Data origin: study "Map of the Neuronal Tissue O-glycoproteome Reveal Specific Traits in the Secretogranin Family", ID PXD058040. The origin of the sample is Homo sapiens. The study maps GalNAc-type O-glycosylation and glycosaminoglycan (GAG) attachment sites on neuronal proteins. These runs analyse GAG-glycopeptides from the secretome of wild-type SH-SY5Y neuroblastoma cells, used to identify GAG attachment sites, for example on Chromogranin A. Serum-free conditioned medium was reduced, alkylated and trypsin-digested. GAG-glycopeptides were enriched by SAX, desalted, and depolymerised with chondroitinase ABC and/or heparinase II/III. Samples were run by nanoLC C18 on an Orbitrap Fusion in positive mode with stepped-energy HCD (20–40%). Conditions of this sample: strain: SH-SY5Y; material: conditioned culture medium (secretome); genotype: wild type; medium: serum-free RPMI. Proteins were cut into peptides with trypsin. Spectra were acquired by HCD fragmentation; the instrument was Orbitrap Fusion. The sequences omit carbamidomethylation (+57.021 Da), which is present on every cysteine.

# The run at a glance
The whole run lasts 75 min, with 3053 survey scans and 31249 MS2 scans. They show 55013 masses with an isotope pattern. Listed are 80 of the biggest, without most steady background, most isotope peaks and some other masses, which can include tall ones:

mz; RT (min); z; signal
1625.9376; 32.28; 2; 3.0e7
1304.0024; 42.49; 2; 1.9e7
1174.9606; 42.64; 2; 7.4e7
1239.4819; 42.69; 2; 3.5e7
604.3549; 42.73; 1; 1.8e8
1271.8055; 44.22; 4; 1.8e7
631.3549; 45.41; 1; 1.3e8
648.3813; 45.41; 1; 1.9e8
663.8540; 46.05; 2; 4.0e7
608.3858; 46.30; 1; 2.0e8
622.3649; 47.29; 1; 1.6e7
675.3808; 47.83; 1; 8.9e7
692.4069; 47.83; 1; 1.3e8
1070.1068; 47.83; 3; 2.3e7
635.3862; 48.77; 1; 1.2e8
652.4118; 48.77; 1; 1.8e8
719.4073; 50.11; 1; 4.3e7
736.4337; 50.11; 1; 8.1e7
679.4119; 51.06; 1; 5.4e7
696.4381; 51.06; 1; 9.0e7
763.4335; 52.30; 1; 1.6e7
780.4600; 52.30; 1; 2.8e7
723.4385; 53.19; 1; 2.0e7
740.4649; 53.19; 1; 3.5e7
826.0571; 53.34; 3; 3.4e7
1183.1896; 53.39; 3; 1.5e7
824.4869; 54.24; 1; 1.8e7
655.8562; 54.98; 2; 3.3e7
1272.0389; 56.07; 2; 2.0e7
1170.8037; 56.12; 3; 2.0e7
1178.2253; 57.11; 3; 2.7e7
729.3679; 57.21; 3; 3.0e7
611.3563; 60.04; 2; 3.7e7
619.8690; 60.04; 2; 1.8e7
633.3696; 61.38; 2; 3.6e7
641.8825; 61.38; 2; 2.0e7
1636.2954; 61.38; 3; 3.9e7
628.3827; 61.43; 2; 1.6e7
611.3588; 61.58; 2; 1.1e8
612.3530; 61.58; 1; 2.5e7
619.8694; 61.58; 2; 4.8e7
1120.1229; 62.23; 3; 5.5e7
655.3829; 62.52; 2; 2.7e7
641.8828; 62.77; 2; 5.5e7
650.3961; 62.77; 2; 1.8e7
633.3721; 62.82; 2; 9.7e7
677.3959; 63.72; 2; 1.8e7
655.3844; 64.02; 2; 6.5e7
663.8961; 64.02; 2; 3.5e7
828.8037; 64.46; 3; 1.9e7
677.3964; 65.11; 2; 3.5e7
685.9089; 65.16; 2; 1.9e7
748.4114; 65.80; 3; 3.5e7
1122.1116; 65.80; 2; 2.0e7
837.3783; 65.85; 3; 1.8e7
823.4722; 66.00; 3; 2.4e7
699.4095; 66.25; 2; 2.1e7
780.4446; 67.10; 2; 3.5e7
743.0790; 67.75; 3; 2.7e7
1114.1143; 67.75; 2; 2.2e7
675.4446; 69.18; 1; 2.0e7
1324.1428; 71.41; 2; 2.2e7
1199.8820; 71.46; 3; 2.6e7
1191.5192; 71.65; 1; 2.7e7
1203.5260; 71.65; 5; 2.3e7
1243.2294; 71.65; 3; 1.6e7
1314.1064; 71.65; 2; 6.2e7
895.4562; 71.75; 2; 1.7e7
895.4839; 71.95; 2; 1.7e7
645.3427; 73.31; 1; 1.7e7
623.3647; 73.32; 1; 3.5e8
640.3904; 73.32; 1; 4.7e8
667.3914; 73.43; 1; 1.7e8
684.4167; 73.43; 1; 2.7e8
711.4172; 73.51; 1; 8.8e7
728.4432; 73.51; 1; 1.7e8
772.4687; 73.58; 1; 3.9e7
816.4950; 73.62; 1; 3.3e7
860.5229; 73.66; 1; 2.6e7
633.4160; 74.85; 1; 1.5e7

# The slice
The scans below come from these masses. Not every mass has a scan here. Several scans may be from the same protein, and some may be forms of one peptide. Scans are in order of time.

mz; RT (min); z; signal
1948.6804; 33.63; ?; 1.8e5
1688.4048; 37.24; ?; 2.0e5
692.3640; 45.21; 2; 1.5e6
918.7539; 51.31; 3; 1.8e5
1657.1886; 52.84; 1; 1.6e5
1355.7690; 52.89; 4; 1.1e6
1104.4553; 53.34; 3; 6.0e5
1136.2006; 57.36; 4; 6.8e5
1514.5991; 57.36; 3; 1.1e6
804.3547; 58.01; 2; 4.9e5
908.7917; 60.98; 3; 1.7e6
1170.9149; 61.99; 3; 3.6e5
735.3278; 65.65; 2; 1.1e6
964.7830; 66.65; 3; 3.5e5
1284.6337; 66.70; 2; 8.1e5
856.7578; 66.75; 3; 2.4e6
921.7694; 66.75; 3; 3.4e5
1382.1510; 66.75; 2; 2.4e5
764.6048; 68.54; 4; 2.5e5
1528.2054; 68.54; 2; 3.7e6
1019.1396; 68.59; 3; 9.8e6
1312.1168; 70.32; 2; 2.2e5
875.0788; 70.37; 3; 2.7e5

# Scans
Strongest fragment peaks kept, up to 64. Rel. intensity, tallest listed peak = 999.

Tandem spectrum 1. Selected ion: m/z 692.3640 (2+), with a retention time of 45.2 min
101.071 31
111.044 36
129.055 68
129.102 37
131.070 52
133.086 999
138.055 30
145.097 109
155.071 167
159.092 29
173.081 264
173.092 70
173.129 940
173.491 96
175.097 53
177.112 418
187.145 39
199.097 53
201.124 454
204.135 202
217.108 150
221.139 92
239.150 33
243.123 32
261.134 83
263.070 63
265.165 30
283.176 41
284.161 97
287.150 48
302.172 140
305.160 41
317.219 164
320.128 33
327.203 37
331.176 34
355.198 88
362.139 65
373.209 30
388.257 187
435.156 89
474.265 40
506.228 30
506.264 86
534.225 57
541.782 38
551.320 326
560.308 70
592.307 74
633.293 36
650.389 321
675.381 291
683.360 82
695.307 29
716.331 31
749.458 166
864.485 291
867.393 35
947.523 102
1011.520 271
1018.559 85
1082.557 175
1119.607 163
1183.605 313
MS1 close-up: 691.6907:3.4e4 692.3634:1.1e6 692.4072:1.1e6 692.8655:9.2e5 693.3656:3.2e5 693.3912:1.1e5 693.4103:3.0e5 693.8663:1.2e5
Fragment assignments: 1011.520: y9, 506.264: y9(2+), 1082.557: y10, 541.782: y10(2+), 1183.605: y11, 592.307: y11(2+), 201.124: b2, 302.172: b3, 373.209: b4, 331.176: y3-18, 947.523: y9-64, 474.265: y9-64(2+), 1018.559: y10-64, 1119.607: y11-64, 560.308: y11-64(2+), 284.161: b3-18, 355.198: b4-18, 173.129: a2, 683.360: precursor-18(2+)
Top candidate: SLTATILTM(+15.99)SSSR (very low, 30%)
Source protein: Class A basic helix-loop-helix protein 15 (BHLHA15, Q7RTS1), if the peptide is right

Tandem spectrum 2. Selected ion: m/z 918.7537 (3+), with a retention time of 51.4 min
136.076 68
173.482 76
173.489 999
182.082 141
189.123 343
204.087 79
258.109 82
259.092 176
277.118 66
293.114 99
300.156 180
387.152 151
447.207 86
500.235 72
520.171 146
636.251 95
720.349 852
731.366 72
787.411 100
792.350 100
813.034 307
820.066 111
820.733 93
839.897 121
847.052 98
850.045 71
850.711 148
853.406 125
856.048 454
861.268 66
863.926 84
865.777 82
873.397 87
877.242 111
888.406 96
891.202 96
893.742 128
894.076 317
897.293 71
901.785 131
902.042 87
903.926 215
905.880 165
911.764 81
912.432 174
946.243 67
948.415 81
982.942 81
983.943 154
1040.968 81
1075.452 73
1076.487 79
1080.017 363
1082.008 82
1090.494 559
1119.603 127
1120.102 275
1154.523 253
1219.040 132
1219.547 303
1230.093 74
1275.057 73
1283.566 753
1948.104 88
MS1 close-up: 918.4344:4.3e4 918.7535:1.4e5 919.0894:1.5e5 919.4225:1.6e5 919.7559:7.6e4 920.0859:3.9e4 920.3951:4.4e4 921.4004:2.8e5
Fragment assignments: 189.123: y2, 447.207: y4, 731.366: y7, 948.415: y9, 839.897: b16(2+), 903.926: b18(2+), 983.943: b19(2+), 1040.968: b21(2+), 1090.494: b22(2+), 1154.523: b23(2+), 1219.040: b24(2+), 1283.566: b25(2+), 300.156: y3-18, 1219.547: y24-18(2+), 1275.057: b25-17(2+), 387.152: int. QEE, 500.235: int. QEEL
Top candidate: LGQLEGLLQAHGDEGCGACGGVQEELG (high, 90%)
Source protein: EMILIN-1 (EMILIN1, Q9Y6C2)

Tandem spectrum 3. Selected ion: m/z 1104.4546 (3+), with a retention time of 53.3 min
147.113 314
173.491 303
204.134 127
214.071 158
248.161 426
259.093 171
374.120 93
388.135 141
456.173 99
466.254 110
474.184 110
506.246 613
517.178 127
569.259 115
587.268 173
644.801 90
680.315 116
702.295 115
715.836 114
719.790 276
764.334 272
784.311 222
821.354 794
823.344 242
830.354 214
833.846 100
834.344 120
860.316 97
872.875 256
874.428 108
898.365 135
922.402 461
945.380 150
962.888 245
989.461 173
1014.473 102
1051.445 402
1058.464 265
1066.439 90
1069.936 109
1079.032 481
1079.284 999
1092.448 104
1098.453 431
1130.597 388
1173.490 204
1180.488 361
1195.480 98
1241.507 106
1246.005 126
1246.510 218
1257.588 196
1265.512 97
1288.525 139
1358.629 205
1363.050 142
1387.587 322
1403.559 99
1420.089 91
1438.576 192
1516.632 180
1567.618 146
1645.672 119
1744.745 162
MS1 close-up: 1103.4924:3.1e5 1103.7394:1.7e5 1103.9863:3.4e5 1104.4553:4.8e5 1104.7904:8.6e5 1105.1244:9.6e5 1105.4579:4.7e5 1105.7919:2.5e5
Fragment assignments: none made
Top candidate: unidentified

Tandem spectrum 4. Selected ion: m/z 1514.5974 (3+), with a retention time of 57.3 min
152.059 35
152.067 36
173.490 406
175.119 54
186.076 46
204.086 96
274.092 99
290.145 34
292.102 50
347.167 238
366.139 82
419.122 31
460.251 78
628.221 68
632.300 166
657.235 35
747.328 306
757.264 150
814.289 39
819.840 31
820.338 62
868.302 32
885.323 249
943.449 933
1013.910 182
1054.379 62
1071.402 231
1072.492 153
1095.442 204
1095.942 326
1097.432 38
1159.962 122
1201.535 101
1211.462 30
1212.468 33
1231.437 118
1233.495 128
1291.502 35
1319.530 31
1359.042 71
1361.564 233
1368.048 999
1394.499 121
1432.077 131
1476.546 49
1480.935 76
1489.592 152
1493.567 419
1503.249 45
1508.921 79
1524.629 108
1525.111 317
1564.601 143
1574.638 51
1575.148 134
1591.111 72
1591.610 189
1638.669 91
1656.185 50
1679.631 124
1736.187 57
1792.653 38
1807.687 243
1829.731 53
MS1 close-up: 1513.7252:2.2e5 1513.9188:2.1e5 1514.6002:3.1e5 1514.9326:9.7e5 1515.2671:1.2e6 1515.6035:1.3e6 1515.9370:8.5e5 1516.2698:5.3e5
Fragment assignments: 175.119: y1, 290.145: y2, 347.167: y3, 460.251: y4, 632.300: y6, 747.328: y7, 943.449: y9, 1072.492: y10, 1201.535: y11, 1361.564: y12, 1524.629: y13, 1638.669: y14, 819.840: y14(2+), 1013.910: y17(2+), 1095.442: y18(2+), 1159.962: y19(2+), 1233.495: y20(2+), 1319.530: y22(2+), 1368.048: y23(2+), 1432.077: y24(2+), 1489.592: y25(2+), 1525.111: y26(2+), 1574.638: y27(2+), 1656.185: y28(2+), 1736.187: y29(2+), 628.221: b6, 757.264: b7, 814.289: b8, 885.323: b9, 1071.402: b10, 1231.437: b11, 1394.499: b12, 1493.567: b13, 1564.601: b14, 1679.631: b15, 1807.687: b16, 1359.042: y23-18(2+), 366.139: b4-18, 868.302: b9-17, 1054.379: b10-17, 1476.546: b13-17, 1508.921: precursor-17(3+), 419.122: int. CEE, 1095.942: y18(2+) M+1, 1575.148: y27(2+) M+1
Top candidate: NPDGDEEGAWCYVADQPGDFEYCDLNYCEEPVDGDLGDR (very high, 99%)
Source protein: Prothrombin (F2, P00735, Bos taurus), a common contaminant

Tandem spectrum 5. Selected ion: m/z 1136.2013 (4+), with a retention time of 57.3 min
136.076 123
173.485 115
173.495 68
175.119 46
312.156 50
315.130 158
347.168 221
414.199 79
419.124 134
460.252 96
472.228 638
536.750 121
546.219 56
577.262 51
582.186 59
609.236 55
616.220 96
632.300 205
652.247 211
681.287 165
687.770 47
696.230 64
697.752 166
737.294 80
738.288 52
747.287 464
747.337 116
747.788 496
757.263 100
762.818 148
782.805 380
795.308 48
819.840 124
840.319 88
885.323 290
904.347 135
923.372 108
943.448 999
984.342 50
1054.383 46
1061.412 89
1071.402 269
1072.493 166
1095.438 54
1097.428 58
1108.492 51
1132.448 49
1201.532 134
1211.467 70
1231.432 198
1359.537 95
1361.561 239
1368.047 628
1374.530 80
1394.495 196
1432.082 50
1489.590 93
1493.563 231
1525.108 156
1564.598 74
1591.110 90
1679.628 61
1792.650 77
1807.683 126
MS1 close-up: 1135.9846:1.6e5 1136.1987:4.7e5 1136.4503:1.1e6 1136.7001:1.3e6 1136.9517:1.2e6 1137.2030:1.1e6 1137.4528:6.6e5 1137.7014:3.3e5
The same neutral mass as scan 4, in a different charge state and at about the same time. The peaks in common include scan 4's y11, y12, y14(2+), y18(2+), y23(2+), y24(2+), y25(2+) and y26(2+).
Fragment assignments: 175.119: y1, 347.168: y3, 460.252: y4, 632.300: y6, 943.448: y9, 472.228: y9(2+), 1072.493: y10, 536.750: y10(2+), 1201.532: y11, 1361.561: y12, 681.287: y12(2+), 762.818: y13(2+), 819.840: y14(2+), 1095.438: y18(2+), 1368.047: y23(2+), 1432.082: y24(2+), 1489.590: y25(2+), 1525.108: y26(2+), 757.263: b7, 885.323: b9, 1071.402: b10, 1231.432: b11, 1394.495: b12, 1493.563: b13, 1564.598: b14, 1679.628: b15, 1807.683: b16, 1359.537: y23-17(2+), 1054.383: b10-17, 312.156: int. PVD, 315.130: int. ADQ, 414.199: int. VADQ, 419.124: int. CEE, 546.219: int. PGDFE, 582.186: int. YCEE, 136.076: Y immonium
Top candidate: NPDGDEEGAWCYVADQPGDFEYCDLNYCEEPVDGDLGDR (very high, 98%)
Source protein: Prothrombin (F2, P00735, Bos taurus), a common contaminant

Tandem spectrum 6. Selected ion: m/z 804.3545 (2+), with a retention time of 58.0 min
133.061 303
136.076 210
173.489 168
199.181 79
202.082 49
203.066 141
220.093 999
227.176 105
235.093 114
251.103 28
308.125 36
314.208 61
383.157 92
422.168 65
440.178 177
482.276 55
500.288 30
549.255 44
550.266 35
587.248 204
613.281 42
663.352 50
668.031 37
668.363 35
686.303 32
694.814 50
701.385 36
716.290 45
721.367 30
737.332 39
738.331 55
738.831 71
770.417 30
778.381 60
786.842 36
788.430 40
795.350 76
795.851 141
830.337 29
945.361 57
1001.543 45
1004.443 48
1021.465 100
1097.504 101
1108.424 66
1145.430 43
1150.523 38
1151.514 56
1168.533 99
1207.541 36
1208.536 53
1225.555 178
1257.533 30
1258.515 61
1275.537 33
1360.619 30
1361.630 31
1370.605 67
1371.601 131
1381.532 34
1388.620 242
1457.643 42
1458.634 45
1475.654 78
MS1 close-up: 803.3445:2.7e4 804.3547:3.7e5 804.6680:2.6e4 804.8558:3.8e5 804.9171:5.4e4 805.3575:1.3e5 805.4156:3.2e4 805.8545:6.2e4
Fragment assignments: 133.061: y1, 220.093: y2, 383.157: y3, 440.178: y4, 587.248: y5, 716.290: y6, 830.337: y7, 945.361: y8, 1108.424: y9, 1381.532: y11, 227.176: b2, 314.208: b3, 500.288: b4, 663.352: b5, 778.381: b6, 1021.465: b8, 1168.533: b9, 1225.555: b10, 1388.620: b11, 1475.654: b12, 202.082: y2-18, 203.066: y2-17, 422.168: y4-18, 482.276: b4-18, 1004.443: b8-17, 1150.523: b9-18, 1151.514: b9-17, 1207.541: b10-18, 1208.536: b10-17, 1370.605: b11-18, 1371.601: b11-17, 1457.643: b12-18, 1458.634: b12-17, 199.181: a2, 1360.619: a11, 795.350: precursor-18(2+), 795.851: precursor-17(2+), 251.103: int. YS, 308.125: int. GYS, 550.266: int. ISWY, 136.076: Y immonium, 1361.630: a11 M+1
Top candidate: LISWYDNEFGYSN (very high, 99%)
Source protein: Glyceraldehyde-3-phosphate dehydrogenase (GAPDH, P04406)

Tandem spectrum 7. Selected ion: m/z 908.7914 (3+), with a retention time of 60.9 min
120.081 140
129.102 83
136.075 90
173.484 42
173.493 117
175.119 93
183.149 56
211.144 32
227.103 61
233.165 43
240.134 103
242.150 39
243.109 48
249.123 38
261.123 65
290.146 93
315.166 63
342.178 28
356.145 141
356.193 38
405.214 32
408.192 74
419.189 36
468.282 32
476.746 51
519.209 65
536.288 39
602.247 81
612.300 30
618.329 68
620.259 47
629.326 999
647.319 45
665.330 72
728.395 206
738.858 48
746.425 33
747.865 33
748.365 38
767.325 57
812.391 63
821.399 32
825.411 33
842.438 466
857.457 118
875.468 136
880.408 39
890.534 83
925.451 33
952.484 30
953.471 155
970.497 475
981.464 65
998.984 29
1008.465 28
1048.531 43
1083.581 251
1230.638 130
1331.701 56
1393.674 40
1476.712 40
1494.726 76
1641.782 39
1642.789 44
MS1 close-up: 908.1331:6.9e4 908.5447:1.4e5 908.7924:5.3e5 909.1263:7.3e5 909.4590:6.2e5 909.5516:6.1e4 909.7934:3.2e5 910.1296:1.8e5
Fragment assignments: 175.119: y1, 290.146: y2, 419.189: y3, 629.326: y5, 315.166: y5(2+), 728.395: y6, 842.438: y7, 970.497: y8, 1083.581: y9, 1230.638: y10, 1331.701: y11, 925.451: y15(2+), 665.330: b5, 875.468: b7, 1393.674: b11, 1494.726: b12, 747.865: b12(2+), 1641.782: b13, 821.399: b13(2+), 998.984: b16(2+), 1048.531: b17(2+), 612.300: y5-17, 356.193: y6-17(2+), 825.411: y7-17, 952.484: y8-18, 953.471: y8-17, 476.746: y8-18(2+), 240.134: b2-18, 647.319: b5-18, 857.457: b7-18, 1476.712: b12-18, 738.858: b12-18(2+), 183.149: int. PI-28, 211.144: int. PI, 227.103: int. PE, 242.150: int. IQ, 243.109: int. QN, 249.123: int. TF, 261.123: int. PY, 342.178: int. QNV, 356.145: int. PEE, 408.192: int. PYF, 519.209: int. PEEY, 536.288: int. KPYF, 618.329: int. PYFPI, 620.259: int. PEEYT, 767.325: int. PEEYTF, 120.081: F immonium, 136.075: Y immonium, 748.365: b12(2+) M+1, 1642.789: b13 M+1
Top candidate: EKPYFPIPEEYTFIQNVPLEDR (very high, 99%)
Source protein: Heterogeneous nuclear ribonucleoprotein U (HNRNPU, Q00839)

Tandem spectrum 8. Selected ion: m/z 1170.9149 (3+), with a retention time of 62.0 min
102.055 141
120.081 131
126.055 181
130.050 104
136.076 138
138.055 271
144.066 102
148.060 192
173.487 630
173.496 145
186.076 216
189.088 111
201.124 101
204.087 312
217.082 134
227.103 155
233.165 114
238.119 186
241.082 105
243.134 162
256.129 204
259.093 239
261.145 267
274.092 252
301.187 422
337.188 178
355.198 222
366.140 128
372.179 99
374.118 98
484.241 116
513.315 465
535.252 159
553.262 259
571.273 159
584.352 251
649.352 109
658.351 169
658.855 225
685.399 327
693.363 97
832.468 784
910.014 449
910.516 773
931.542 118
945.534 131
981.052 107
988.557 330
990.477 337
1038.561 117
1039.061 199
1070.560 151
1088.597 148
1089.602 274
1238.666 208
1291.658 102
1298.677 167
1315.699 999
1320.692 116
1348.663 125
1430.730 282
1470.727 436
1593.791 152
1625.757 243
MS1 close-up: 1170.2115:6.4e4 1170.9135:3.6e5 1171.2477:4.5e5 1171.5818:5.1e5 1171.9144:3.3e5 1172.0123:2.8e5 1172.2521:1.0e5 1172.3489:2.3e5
Fragment assignments: 513.315: y5, 584.352: y6, 685.399: y7, 832.468: y8, 931.542: y9, 988.557: y10, 1089.602: y11, 1315.699: y13, 658.351: y13(2+), 1430.730: y14, 1593.791: y15, 1348.663: y25(2+), 1470.727: y27(2+), 217.082: b2, 571.273: b6, 1298.677: b12, 649.352: y13-18(2+), 553.262: b6-18, 535.252: b10-17(2+), 189.088: a2, 201.124: int. TV, 227.103: int. EP, 238.119: int. PGT-18, 256.129: int. PGT, 355.198: int. PGTV, 484.241: int. PETGV, 102.055: E immonium, 120.081: F immonium, 136.076: Y immonium, 658.855: y13(2+) M+1
Top candidate: SEPGTVPFDRVLLNDGGYYDPETGVFTAPLAGR (high, 90%)
Source protein: EMILIN-1 (EMILIN1, Q9Y6C2)

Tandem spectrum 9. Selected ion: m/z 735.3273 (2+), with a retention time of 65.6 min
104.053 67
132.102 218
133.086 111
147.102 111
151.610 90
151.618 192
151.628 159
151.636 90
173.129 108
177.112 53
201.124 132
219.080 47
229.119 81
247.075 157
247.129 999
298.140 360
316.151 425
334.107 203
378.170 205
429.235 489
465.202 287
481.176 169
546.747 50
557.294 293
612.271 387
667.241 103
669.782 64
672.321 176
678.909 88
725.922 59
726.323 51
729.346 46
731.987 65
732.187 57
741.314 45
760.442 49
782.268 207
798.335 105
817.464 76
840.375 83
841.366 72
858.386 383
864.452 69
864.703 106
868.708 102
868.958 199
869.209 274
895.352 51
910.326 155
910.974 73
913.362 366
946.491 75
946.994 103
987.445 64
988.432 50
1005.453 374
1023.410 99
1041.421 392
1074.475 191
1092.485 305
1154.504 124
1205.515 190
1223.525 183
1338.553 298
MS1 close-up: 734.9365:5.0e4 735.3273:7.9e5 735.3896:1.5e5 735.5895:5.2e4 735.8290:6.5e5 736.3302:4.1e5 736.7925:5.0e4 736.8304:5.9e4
Fragment assignments: 132.102: y1, 247.129: y2, 378.170: y3, 465.202: y4, 612.271: y5, 741.314: y6, 798.335: y7, 913.362: y8, 1041.421: y9, 1154.504: y10, 316.151: b3, 429.235: b4, 557.294: b5, 672.321: b6, 729.346: b7, 858.386: b8, 1005.453: b9, 1092.485: b10, 1223.525: b11, 1338.553: b12, 229.119: y2-18, 895.352: y8-18, 1023.410: y9-18, 298.140: b3-18, 840.375: b8-18, 841.366: b8-17, 987.445: b9-18, 988.432: b9-17, 1074.475: b10-18, 1205.515: b11-18, 726.323: precursor-18(2+), 173.129: int. SL-28, 201.124: int. SL, 219.080: int. SM, 247.075: int. MD, 334.107: int. SMD, 481.176: int. FSMD, 104.053: M immonium
Top candidate: DSLLQDGEFSMDL (very high, 99%)
Source protein: Profilin-1 (PFN1, P07737)

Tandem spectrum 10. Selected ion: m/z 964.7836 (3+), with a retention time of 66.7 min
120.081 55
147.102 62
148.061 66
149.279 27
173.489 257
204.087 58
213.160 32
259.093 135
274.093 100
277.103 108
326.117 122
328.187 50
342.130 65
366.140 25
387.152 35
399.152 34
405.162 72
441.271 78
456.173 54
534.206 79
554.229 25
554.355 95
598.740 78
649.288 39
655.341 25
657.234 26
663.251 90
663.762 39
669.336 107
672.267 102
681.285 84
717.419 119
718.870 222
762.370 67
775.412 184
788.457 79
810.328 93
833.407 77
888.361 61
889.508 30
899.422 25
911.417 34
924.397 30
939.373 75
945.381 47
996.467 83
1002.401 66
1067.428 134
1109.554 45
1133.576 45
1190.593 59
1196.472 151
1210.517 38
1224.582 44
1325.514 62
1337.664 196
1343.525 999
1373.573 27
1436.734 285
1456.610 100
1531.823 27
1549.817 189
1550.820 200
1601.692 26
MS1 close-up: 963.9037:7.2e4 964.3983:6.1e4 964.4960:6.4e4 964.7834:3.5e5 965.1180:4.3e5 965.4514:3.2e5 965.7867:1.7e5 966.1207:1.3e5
Fragment assignments: 148.061: y1, 277.103: y2, 405.162: y3, 534.206: y4, 663.251: y5, 888.361: y7, 945.381: y8, 1002.401: y9, 1343.525: y12, 1456.610: y13, 213.160: b2, 328.187: b3, 441.271: b4, 554.355: b5, 717.419: b6, 788.457: b7, 889.508: b8, 1133.576: b10, 1190.593: b11, 1337.664: b12, 1436.734: b13, 1549.817: b14, 259.093: y2-18, 387.152: y3-18, 1325.514: y12-18, 342.130: int. PDE, 399.152: int. PDEG, 456.173: int. PDEGG, 120.081: F immonium, 1550.820: b14 M+1
Top candidate: IVDILYATDEGFVIPDEGGPQEEQEE (very high, 99%)
Source protein: Microtubule-associated protein RP/EB family member 1 (MAPRE1, Q15691)

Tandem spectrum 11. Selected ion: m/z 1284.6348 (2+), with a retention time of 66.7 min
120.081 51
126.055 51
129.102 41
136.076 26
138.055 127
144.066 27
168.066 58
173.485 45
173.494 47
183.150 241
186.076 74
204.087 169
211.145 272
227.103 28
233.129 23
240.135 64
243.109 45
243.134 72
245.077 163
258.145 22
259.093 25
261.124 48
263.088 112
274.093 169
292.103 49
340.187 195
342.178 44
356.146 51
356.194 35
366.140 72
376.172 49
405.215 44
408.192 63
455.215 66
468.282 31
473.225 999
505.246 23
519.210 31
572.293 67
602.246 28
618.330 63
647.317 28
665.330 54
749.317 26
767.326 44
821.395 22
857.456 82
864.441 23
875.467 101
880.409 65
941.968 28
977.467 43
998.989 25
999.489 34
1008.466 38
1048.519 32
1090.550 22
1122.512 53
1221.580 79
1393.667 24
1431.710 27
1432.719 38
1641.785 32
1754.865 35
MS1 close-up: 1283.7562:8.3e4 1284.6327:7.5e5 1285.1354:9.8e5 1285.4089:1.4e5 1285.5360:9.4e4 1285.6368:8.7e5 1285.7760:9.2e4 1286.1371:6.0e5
Compared with scan 7, this peptide measures about 156.10 Da lighter. The peaks in common include scan 7's b5, b7, b11, b13, b13(2+), b16(2+) and b17(2+). Moved by the same mass: that scan's y3 to 263.088 (y2 here), y5 to 473.225 (y4 here), y6 to 572.293 (y5 here).
Fragment assignments: 263.088: y2, 376.172: y3, 473.225: y4, 572.293: y5, 258.145: b2, 665.330: b5, 875.467: b7, 1393.667: b11, 1641.785: b13, 821.395: b13(2+), 1754.865: b14, 941.968: b15(2+), 998.989: b16(2+), 1048.519: b17(2+), 245.077: y2-18, 455.215: y4-18, 240.135: b2-18, 647.317: b5-18, 857.456: b7-18, 183.150: int. PI-28, 211.145: int. PI, 227.103: int. PE, 233.129: int. PY-28, 243.109: int. QN, 243.134: int. LE, 259.093: int. EE, 261.124: int. PY, 340.187: int. IPE, 342.178: int. QNV, 356.146: int. PEE, 356.194: int. IQN, 408.192: int. PYF, 505.246: int. PYFP, 519.210: int. PEEY, 618.330: int. PYFPI, 767.326: int. PEEYTF, 120.081: F immonium, 136.076: Y immonium, 999.489: b16(2+) M+1
Top candidate: EKPYFPIPEEYTFIQNVPLED (very high, 99%)
Source protein: Heterogeneous nuclear ribonucleoprotein U (HNRNPU, Q00839)

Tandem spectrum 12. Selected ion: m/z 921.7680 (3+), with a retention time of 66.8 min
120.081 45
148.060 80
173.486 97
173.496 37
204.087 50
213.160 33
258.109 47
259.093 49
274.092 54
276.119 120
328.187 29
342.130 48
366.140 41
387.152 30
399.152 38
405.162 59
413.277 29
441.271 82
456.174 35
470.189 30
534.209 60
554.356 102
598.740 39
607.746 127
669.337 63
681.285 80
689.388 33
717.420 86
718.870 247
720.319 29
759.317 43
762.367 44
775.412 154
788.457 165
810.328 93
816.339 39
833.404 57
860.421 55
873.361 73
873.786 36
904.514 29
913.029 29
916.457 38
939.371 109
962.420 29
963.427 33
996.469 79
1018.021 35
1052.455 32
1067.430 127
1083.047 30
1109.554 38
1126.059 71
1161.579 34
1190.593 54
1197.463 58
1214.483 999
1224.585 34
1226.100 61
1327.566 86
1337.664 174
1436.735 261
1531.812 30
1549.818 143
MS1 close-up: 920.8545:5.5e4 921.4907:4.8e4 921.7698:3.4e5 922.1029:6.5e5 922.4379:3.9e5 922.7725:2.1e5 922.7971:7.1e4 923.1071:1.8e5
Against scan 10, the neutral mass is about 129.05 Da lighter. Recurring here: scan 10's b5, b6, b7, b11, b12, b13, b14 and y1. Shifted by that mass: scan 10's y3 to 276.119 (y2 here), y4 to 405.162 (y3 here), y5 to 534.209 (y4 here), y7 to 759.317 (y6 here), y8 to 816.339 (y7 here).
Fragment assignments: 148.060: y1, 276.119: y2, 405.162: y3, 534.209: y4, 759.317: y6, 816.339: y7, 873.361: y8, 1214.483: y11, 1327.566: y12, 213.160: b2, 328.187: b3, 441.271: b4, 554.356: b5, 717.420: b6, 788.457: b7, 1190.593: b11, 1337.664: b12, 1436.735: b13, 1549.818: b14, 258.109: y2-18, 259.093: y2-17, 387.152: y3-18, 1197.463: y11-17, 1531.812: b14-18, 413.277: a4, 342.130: int. PDE, 399.152: int. PDEG, 456.174: int. PDEGG, 120.081: F immonium
Top candidate: IVDILYATDEGFVIPDEGGPQEEQE (very high, 99%)
Source protein: Microtubule-associated protein RP/EB family member 1 (MAPRE1, Q15691)

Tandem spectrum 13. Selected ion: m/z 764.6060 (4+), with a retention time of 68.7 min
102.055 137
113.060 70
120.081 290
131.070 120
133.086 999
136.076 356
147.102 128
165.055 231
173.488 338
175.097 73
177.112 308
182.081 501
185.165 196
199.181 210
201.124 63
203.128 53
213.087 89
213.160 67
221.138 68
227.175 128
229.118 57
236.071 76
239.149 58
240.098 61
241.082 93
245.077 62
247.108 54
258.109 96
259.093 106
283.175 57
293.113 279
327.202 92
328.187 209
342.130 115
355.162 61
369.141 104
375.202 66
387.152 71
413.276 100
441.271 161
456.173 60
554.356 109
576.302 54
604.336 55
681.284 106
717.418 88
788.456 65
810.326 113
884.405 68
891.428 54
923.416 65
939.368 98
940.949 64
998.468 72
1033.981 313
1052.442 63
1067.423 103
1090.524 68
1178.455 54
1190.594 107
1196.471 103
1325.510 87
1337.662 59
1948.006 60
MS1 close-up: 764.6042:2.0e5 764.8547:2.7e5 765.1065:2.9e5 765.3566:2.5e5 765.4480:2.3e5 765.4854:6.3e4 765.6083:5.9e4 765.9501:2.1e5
Against scan 10, this peptide measures about 163.07 Da heavier. Recurring here: scan 10's b2, b3, b4, b5, b6, b7, b11 and b12.
Fragment assignments: 182.081: y1, 213.160: b2, 328.187: b3, 441.271: b4, 554.356: b5, 717.418: b6, 788.456: b7, 1190.594: b11, 1337.662: b12, 293.113: y2-18, 185.165: a2, 413.276: a4, 342.130: int. PDE, 355.162: int. PQE, 369.141: int. QEE-18, 387.152: int. QEE, 456.173: int. PDEGG, 102.055: E immonium, 120.081: F immonium, 136.076: Y immonium
Top candidate: IVDILYATDEGFVIPDEGGPQEEQEEY (high, 90%)
Source protein: Microtubule-associated protein RP/EB family member 1 (MAPRE1, Q15691)

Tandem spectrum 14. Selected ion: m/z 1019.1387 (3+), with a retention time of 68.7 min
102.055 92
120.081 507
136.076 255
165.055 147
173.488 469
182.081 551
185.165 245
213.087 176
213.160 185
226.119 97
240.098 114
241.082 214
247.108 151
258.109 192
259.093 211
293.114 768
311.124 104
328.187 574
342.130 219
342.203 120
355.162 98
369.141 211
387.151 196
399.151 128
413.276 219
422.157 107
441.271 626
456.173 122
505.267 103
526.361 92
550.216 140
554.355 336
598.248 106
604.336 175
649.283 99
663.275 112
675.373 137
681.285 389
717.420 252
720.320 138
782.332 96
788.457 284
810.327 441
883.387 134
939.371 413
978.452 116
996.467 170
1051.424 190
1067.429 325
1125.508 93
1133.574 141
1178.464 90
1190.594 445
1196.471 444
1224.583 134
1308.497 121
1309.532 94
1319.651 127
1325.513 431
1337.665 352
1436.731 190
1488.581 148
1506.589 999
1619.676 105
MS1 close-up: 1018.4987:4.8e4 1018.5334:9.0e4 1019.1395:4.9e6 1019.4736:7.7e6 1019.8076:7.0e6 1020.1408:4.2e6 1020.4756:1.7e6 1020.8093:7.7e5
Same neutral mass as scan 13, in a different charge state and at about the same time. Recurring here: that scan's b3, b4, b5, b6, b7, b11, b12 and y1.
Fragment assignments: 182.081: y1, 311.124: y2, 1051.424: y8, 1506.589: y13, 1619.676: y14, 213.160: b2, 328.187: b3, 441.271: b4, 554.355: b5, 717.420: b6, 788.457: b7, 1133.574: b10, 1190.594: b11, 1337.665: b12, 1436.731: b13, 293.114: y2-18, 422.157: y3-18, 550.216: y4-18, 1488.581: y13-18, 1319.651: b12-18, 185.165: a2, 413.276: a4, 526.361: a5, 213.087: int. PD, 226.119: int. PQ, 240.098: int. QE-18, 241.082: int. EE-18, 258.109: int. QE, 259.093: int. EE, 342.130: int. PDE, 342.203: int. DIL, 355.162: int. PQE, 369.141: int. QEE-18, 387.151: int. QEE, 399.151: int. PDEG, 456.173: int. PDEGG, 505.267: int. DILY, 102.055: E immonium, 120.081: F immonium, 136.076: Y immonium
Top candidate: IVDILYATDEGFVIPDEGGPQEEQEEY (very high, 99%)
Source protein: Microtubule-associated protein RP/EB family member 1 (MAPRE1, Q15691)

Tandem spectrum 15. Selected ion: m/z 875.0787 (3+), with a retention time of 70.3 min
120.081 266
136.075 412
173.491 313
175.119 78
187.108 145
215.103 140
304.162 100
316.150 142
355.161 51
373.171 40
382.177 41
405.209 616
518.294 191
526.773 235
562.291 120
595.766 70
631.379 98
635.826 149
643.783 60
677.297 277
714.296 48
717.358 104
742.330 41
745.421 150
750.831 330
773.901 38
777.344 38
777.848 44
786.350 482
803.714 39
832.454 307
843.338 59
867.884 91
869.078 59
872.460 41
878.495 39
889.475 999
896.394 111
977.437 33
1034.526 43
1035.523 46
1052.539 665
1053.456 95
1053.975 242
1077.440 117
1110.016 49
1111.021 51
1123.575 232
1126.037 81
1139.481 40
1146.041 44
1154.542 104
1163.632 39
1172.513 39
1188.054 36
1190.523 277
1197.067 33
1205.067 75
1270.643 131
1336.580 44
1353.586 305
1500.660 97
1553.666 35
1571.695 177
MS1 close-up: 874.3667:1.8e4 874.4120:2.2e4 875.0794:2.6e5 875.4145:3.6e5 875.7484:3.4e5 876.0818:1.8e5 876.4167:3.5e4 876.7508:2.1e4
Fragment assignments: 175.119: y1, 304.162: y2, 405.209: y3, 518.294: y4, 631.379: y5, 745.421: y6, 832.454: y7, 889.475: y8, 1052.539: y9, 526.773: y9(2+), 1123.575: y10, 562.291: y10(2+), 1270.643: y11, 635.826: y11(2+), 717.358: y12(2+), 773.901: y13(2+), 1126.037: y19(2+), 1154.542: y20(2+), 1205.067: y21(2+), 803.714: y21(3+), 215.103: b2, 316.150: b3, 373.171: b4, 714.296: b7, 843.338: b8, 1077.440: b10, 1190.523: b11, 1353.586: b12, 1500.660: b13, 1571.695: b14, 1034.526: y9-18, 1146.041: y20-17(2+), 355.161: b4-18, 1172.513: b11-18, 187.108: a2, 869.078: precursor-18(3+), 382.177: int. YFA, 120.081: F immonium, 136.075: Y immonium, 1035.523: y9-18 M+1
Top candidate: DVTGPDEESFLYFAYGSNLLTER (very high, 99%)
Source protein: Gamma-glutamylcyclotransferase (GGCT, O75223)

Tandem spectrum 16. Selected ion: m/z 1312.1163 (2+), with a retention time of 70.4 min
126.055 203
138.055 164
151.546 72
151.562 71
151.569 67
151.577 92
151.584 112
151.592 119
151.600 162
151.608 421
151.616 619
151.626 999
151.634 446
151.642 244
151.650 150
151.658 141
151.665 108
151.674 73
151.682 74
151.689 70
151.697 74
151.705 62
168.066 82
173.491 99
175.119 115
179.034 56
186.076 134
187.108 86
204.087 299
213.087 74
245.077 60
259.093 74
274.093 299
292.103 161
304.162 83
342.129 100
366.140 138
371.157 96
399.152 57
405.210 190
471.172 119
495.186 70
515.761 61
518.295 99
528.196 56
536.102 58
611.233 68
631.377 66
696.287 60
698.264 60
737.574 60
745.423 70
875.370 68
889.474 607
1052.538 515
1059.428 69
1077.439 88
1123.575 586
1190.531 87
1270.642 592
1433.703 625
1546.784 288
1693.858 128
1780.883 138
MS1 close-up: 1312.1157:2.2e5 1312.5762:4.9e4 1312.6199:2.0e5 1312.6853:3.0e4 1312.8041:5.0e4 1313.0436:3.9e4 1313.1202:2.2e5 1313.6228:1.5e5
The same neutral mass as scan 15, in a different charge state and at about the same time. Recurring here: scan 15's y3, y4, y5, y6, y8, y9, y10 and y11.
Fragment assignments: 175.119: y1, 304.162: y2, 405.210: y3, 518.295: y4, 631.377: y5, 745.423: y6, 889.474: y8, 1052.538: y9, 1123.575: y10, 1270.642: y11, 1433.703: y12, 1546.784: y13, 1693.858: y14, 1780.883: y15, 1077.439: b10, 1190.531: b11, 696.287: b7-18, 1059.428: b10-18, 187.108: a2, 342.129: int. PDE, 371.157: int. TGPD, 399.152: int. GPDE, 471.172: int. PDEE
Top candidate: DVTGPDEESFLYFAYGSNLLTER (very high, 99%)
Source protein: Gamma-glutamylcyclotransferase (GGCT, O75223)

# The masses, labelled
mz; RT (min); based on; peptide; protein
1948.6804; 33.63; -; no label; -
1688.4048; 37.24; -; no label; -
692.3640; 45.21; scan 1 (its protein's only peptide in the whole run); SLTATILTM(+15.99)SSSR (only a guess); BHLHA15, if the peptide is right (rests on one peptide)
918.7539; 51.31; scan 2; LGQLEGLLQAHGDEGCGACGGVQEELG; EMILIN1
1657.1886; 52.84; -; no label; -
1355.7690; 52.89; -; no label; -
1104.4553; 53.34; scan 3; no label; -
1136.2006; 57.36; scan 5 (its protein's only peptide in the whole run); NPDGDEEGAWCYVADQPGDFEYCDLNYCEEPVDGDLGDR; F2 of Bos taurus, a contaminant (rests on one peptide)
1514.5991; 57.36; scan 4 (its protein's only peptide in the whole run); NPDGDEEGAWCYVADQPGDFEYCDLNYCEEPVDGDLGDR; F2 of Bos taurus, a contaminant (rests on one peptide)
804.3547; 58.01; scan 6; LISWYDNEFGYSN; GAPDH
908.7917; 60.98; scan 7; EKPYFPIPEEYTFIQNVPLEDR; HNRNPU
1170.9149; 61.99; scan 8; SEPGTVPFDRVLLNDGGYYDPETGVFTAPLAGR; EMILIN1
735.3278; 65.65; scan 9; DSLLQDGEFSMDL; PFN1
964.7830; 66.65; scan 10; IVDILYATDEGFVIPDEGGPQEEQEE; MAPRE1
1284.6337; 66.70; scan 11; EKPYFPIPEEYTFIQNVPLED; HNRNPU
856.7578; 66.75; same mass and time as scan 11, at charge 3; EKPYFPIPEEYTFIQNVPLED; HNRNPU
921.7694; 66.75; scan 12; IVDILYATDEGFVIPDEGGPQEEQE; MAPRE1
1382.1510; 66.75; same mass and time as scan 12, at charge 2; IVDILYATDEGFVIPDEGGPQEEQE; MAPRE1
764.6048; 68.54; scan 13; IVDILYATDEGFVIPDEGGPQEEQEEY; MAPRE1
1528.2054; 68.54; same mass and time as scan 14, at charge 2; IVDILYATDEGFVIPDEGGPQEEQEEY; MAPRE1
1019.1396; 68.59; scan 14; IVDILYATDEGFVIPDEGGPQEEQEEY; MAPRE1
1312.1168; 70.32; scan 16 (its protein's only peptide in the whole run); DVTGPDEESFLYFAYGSNLLTER; GGCT (rests on one peptide)
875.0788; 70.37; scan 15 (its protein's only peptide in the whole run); DVTGPDEESFLYFAYGSNLLTER; GGCT (rests on one peptide)

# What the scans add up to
- Scans 2 and 8: 2 peptides of EMILIN-1 (EMILIN1, Q9Y6C2). These scans cover residues 567-593 and 882-914 of its 1016 residues.
- Scans 7 and 11: 2 peptides of Heterogeneous nuclear ribonucleoprotein U (HNRNPU, Q00839). These scans cover residues 463-484 of its 825 residues.
- Scans 10, 12, 13 and 14: 3 peptides of Microtubule-associated protein RP/EB family member 1 (MAPRE1, Q15691). These scans cover residues 242-268 of its 268 residues.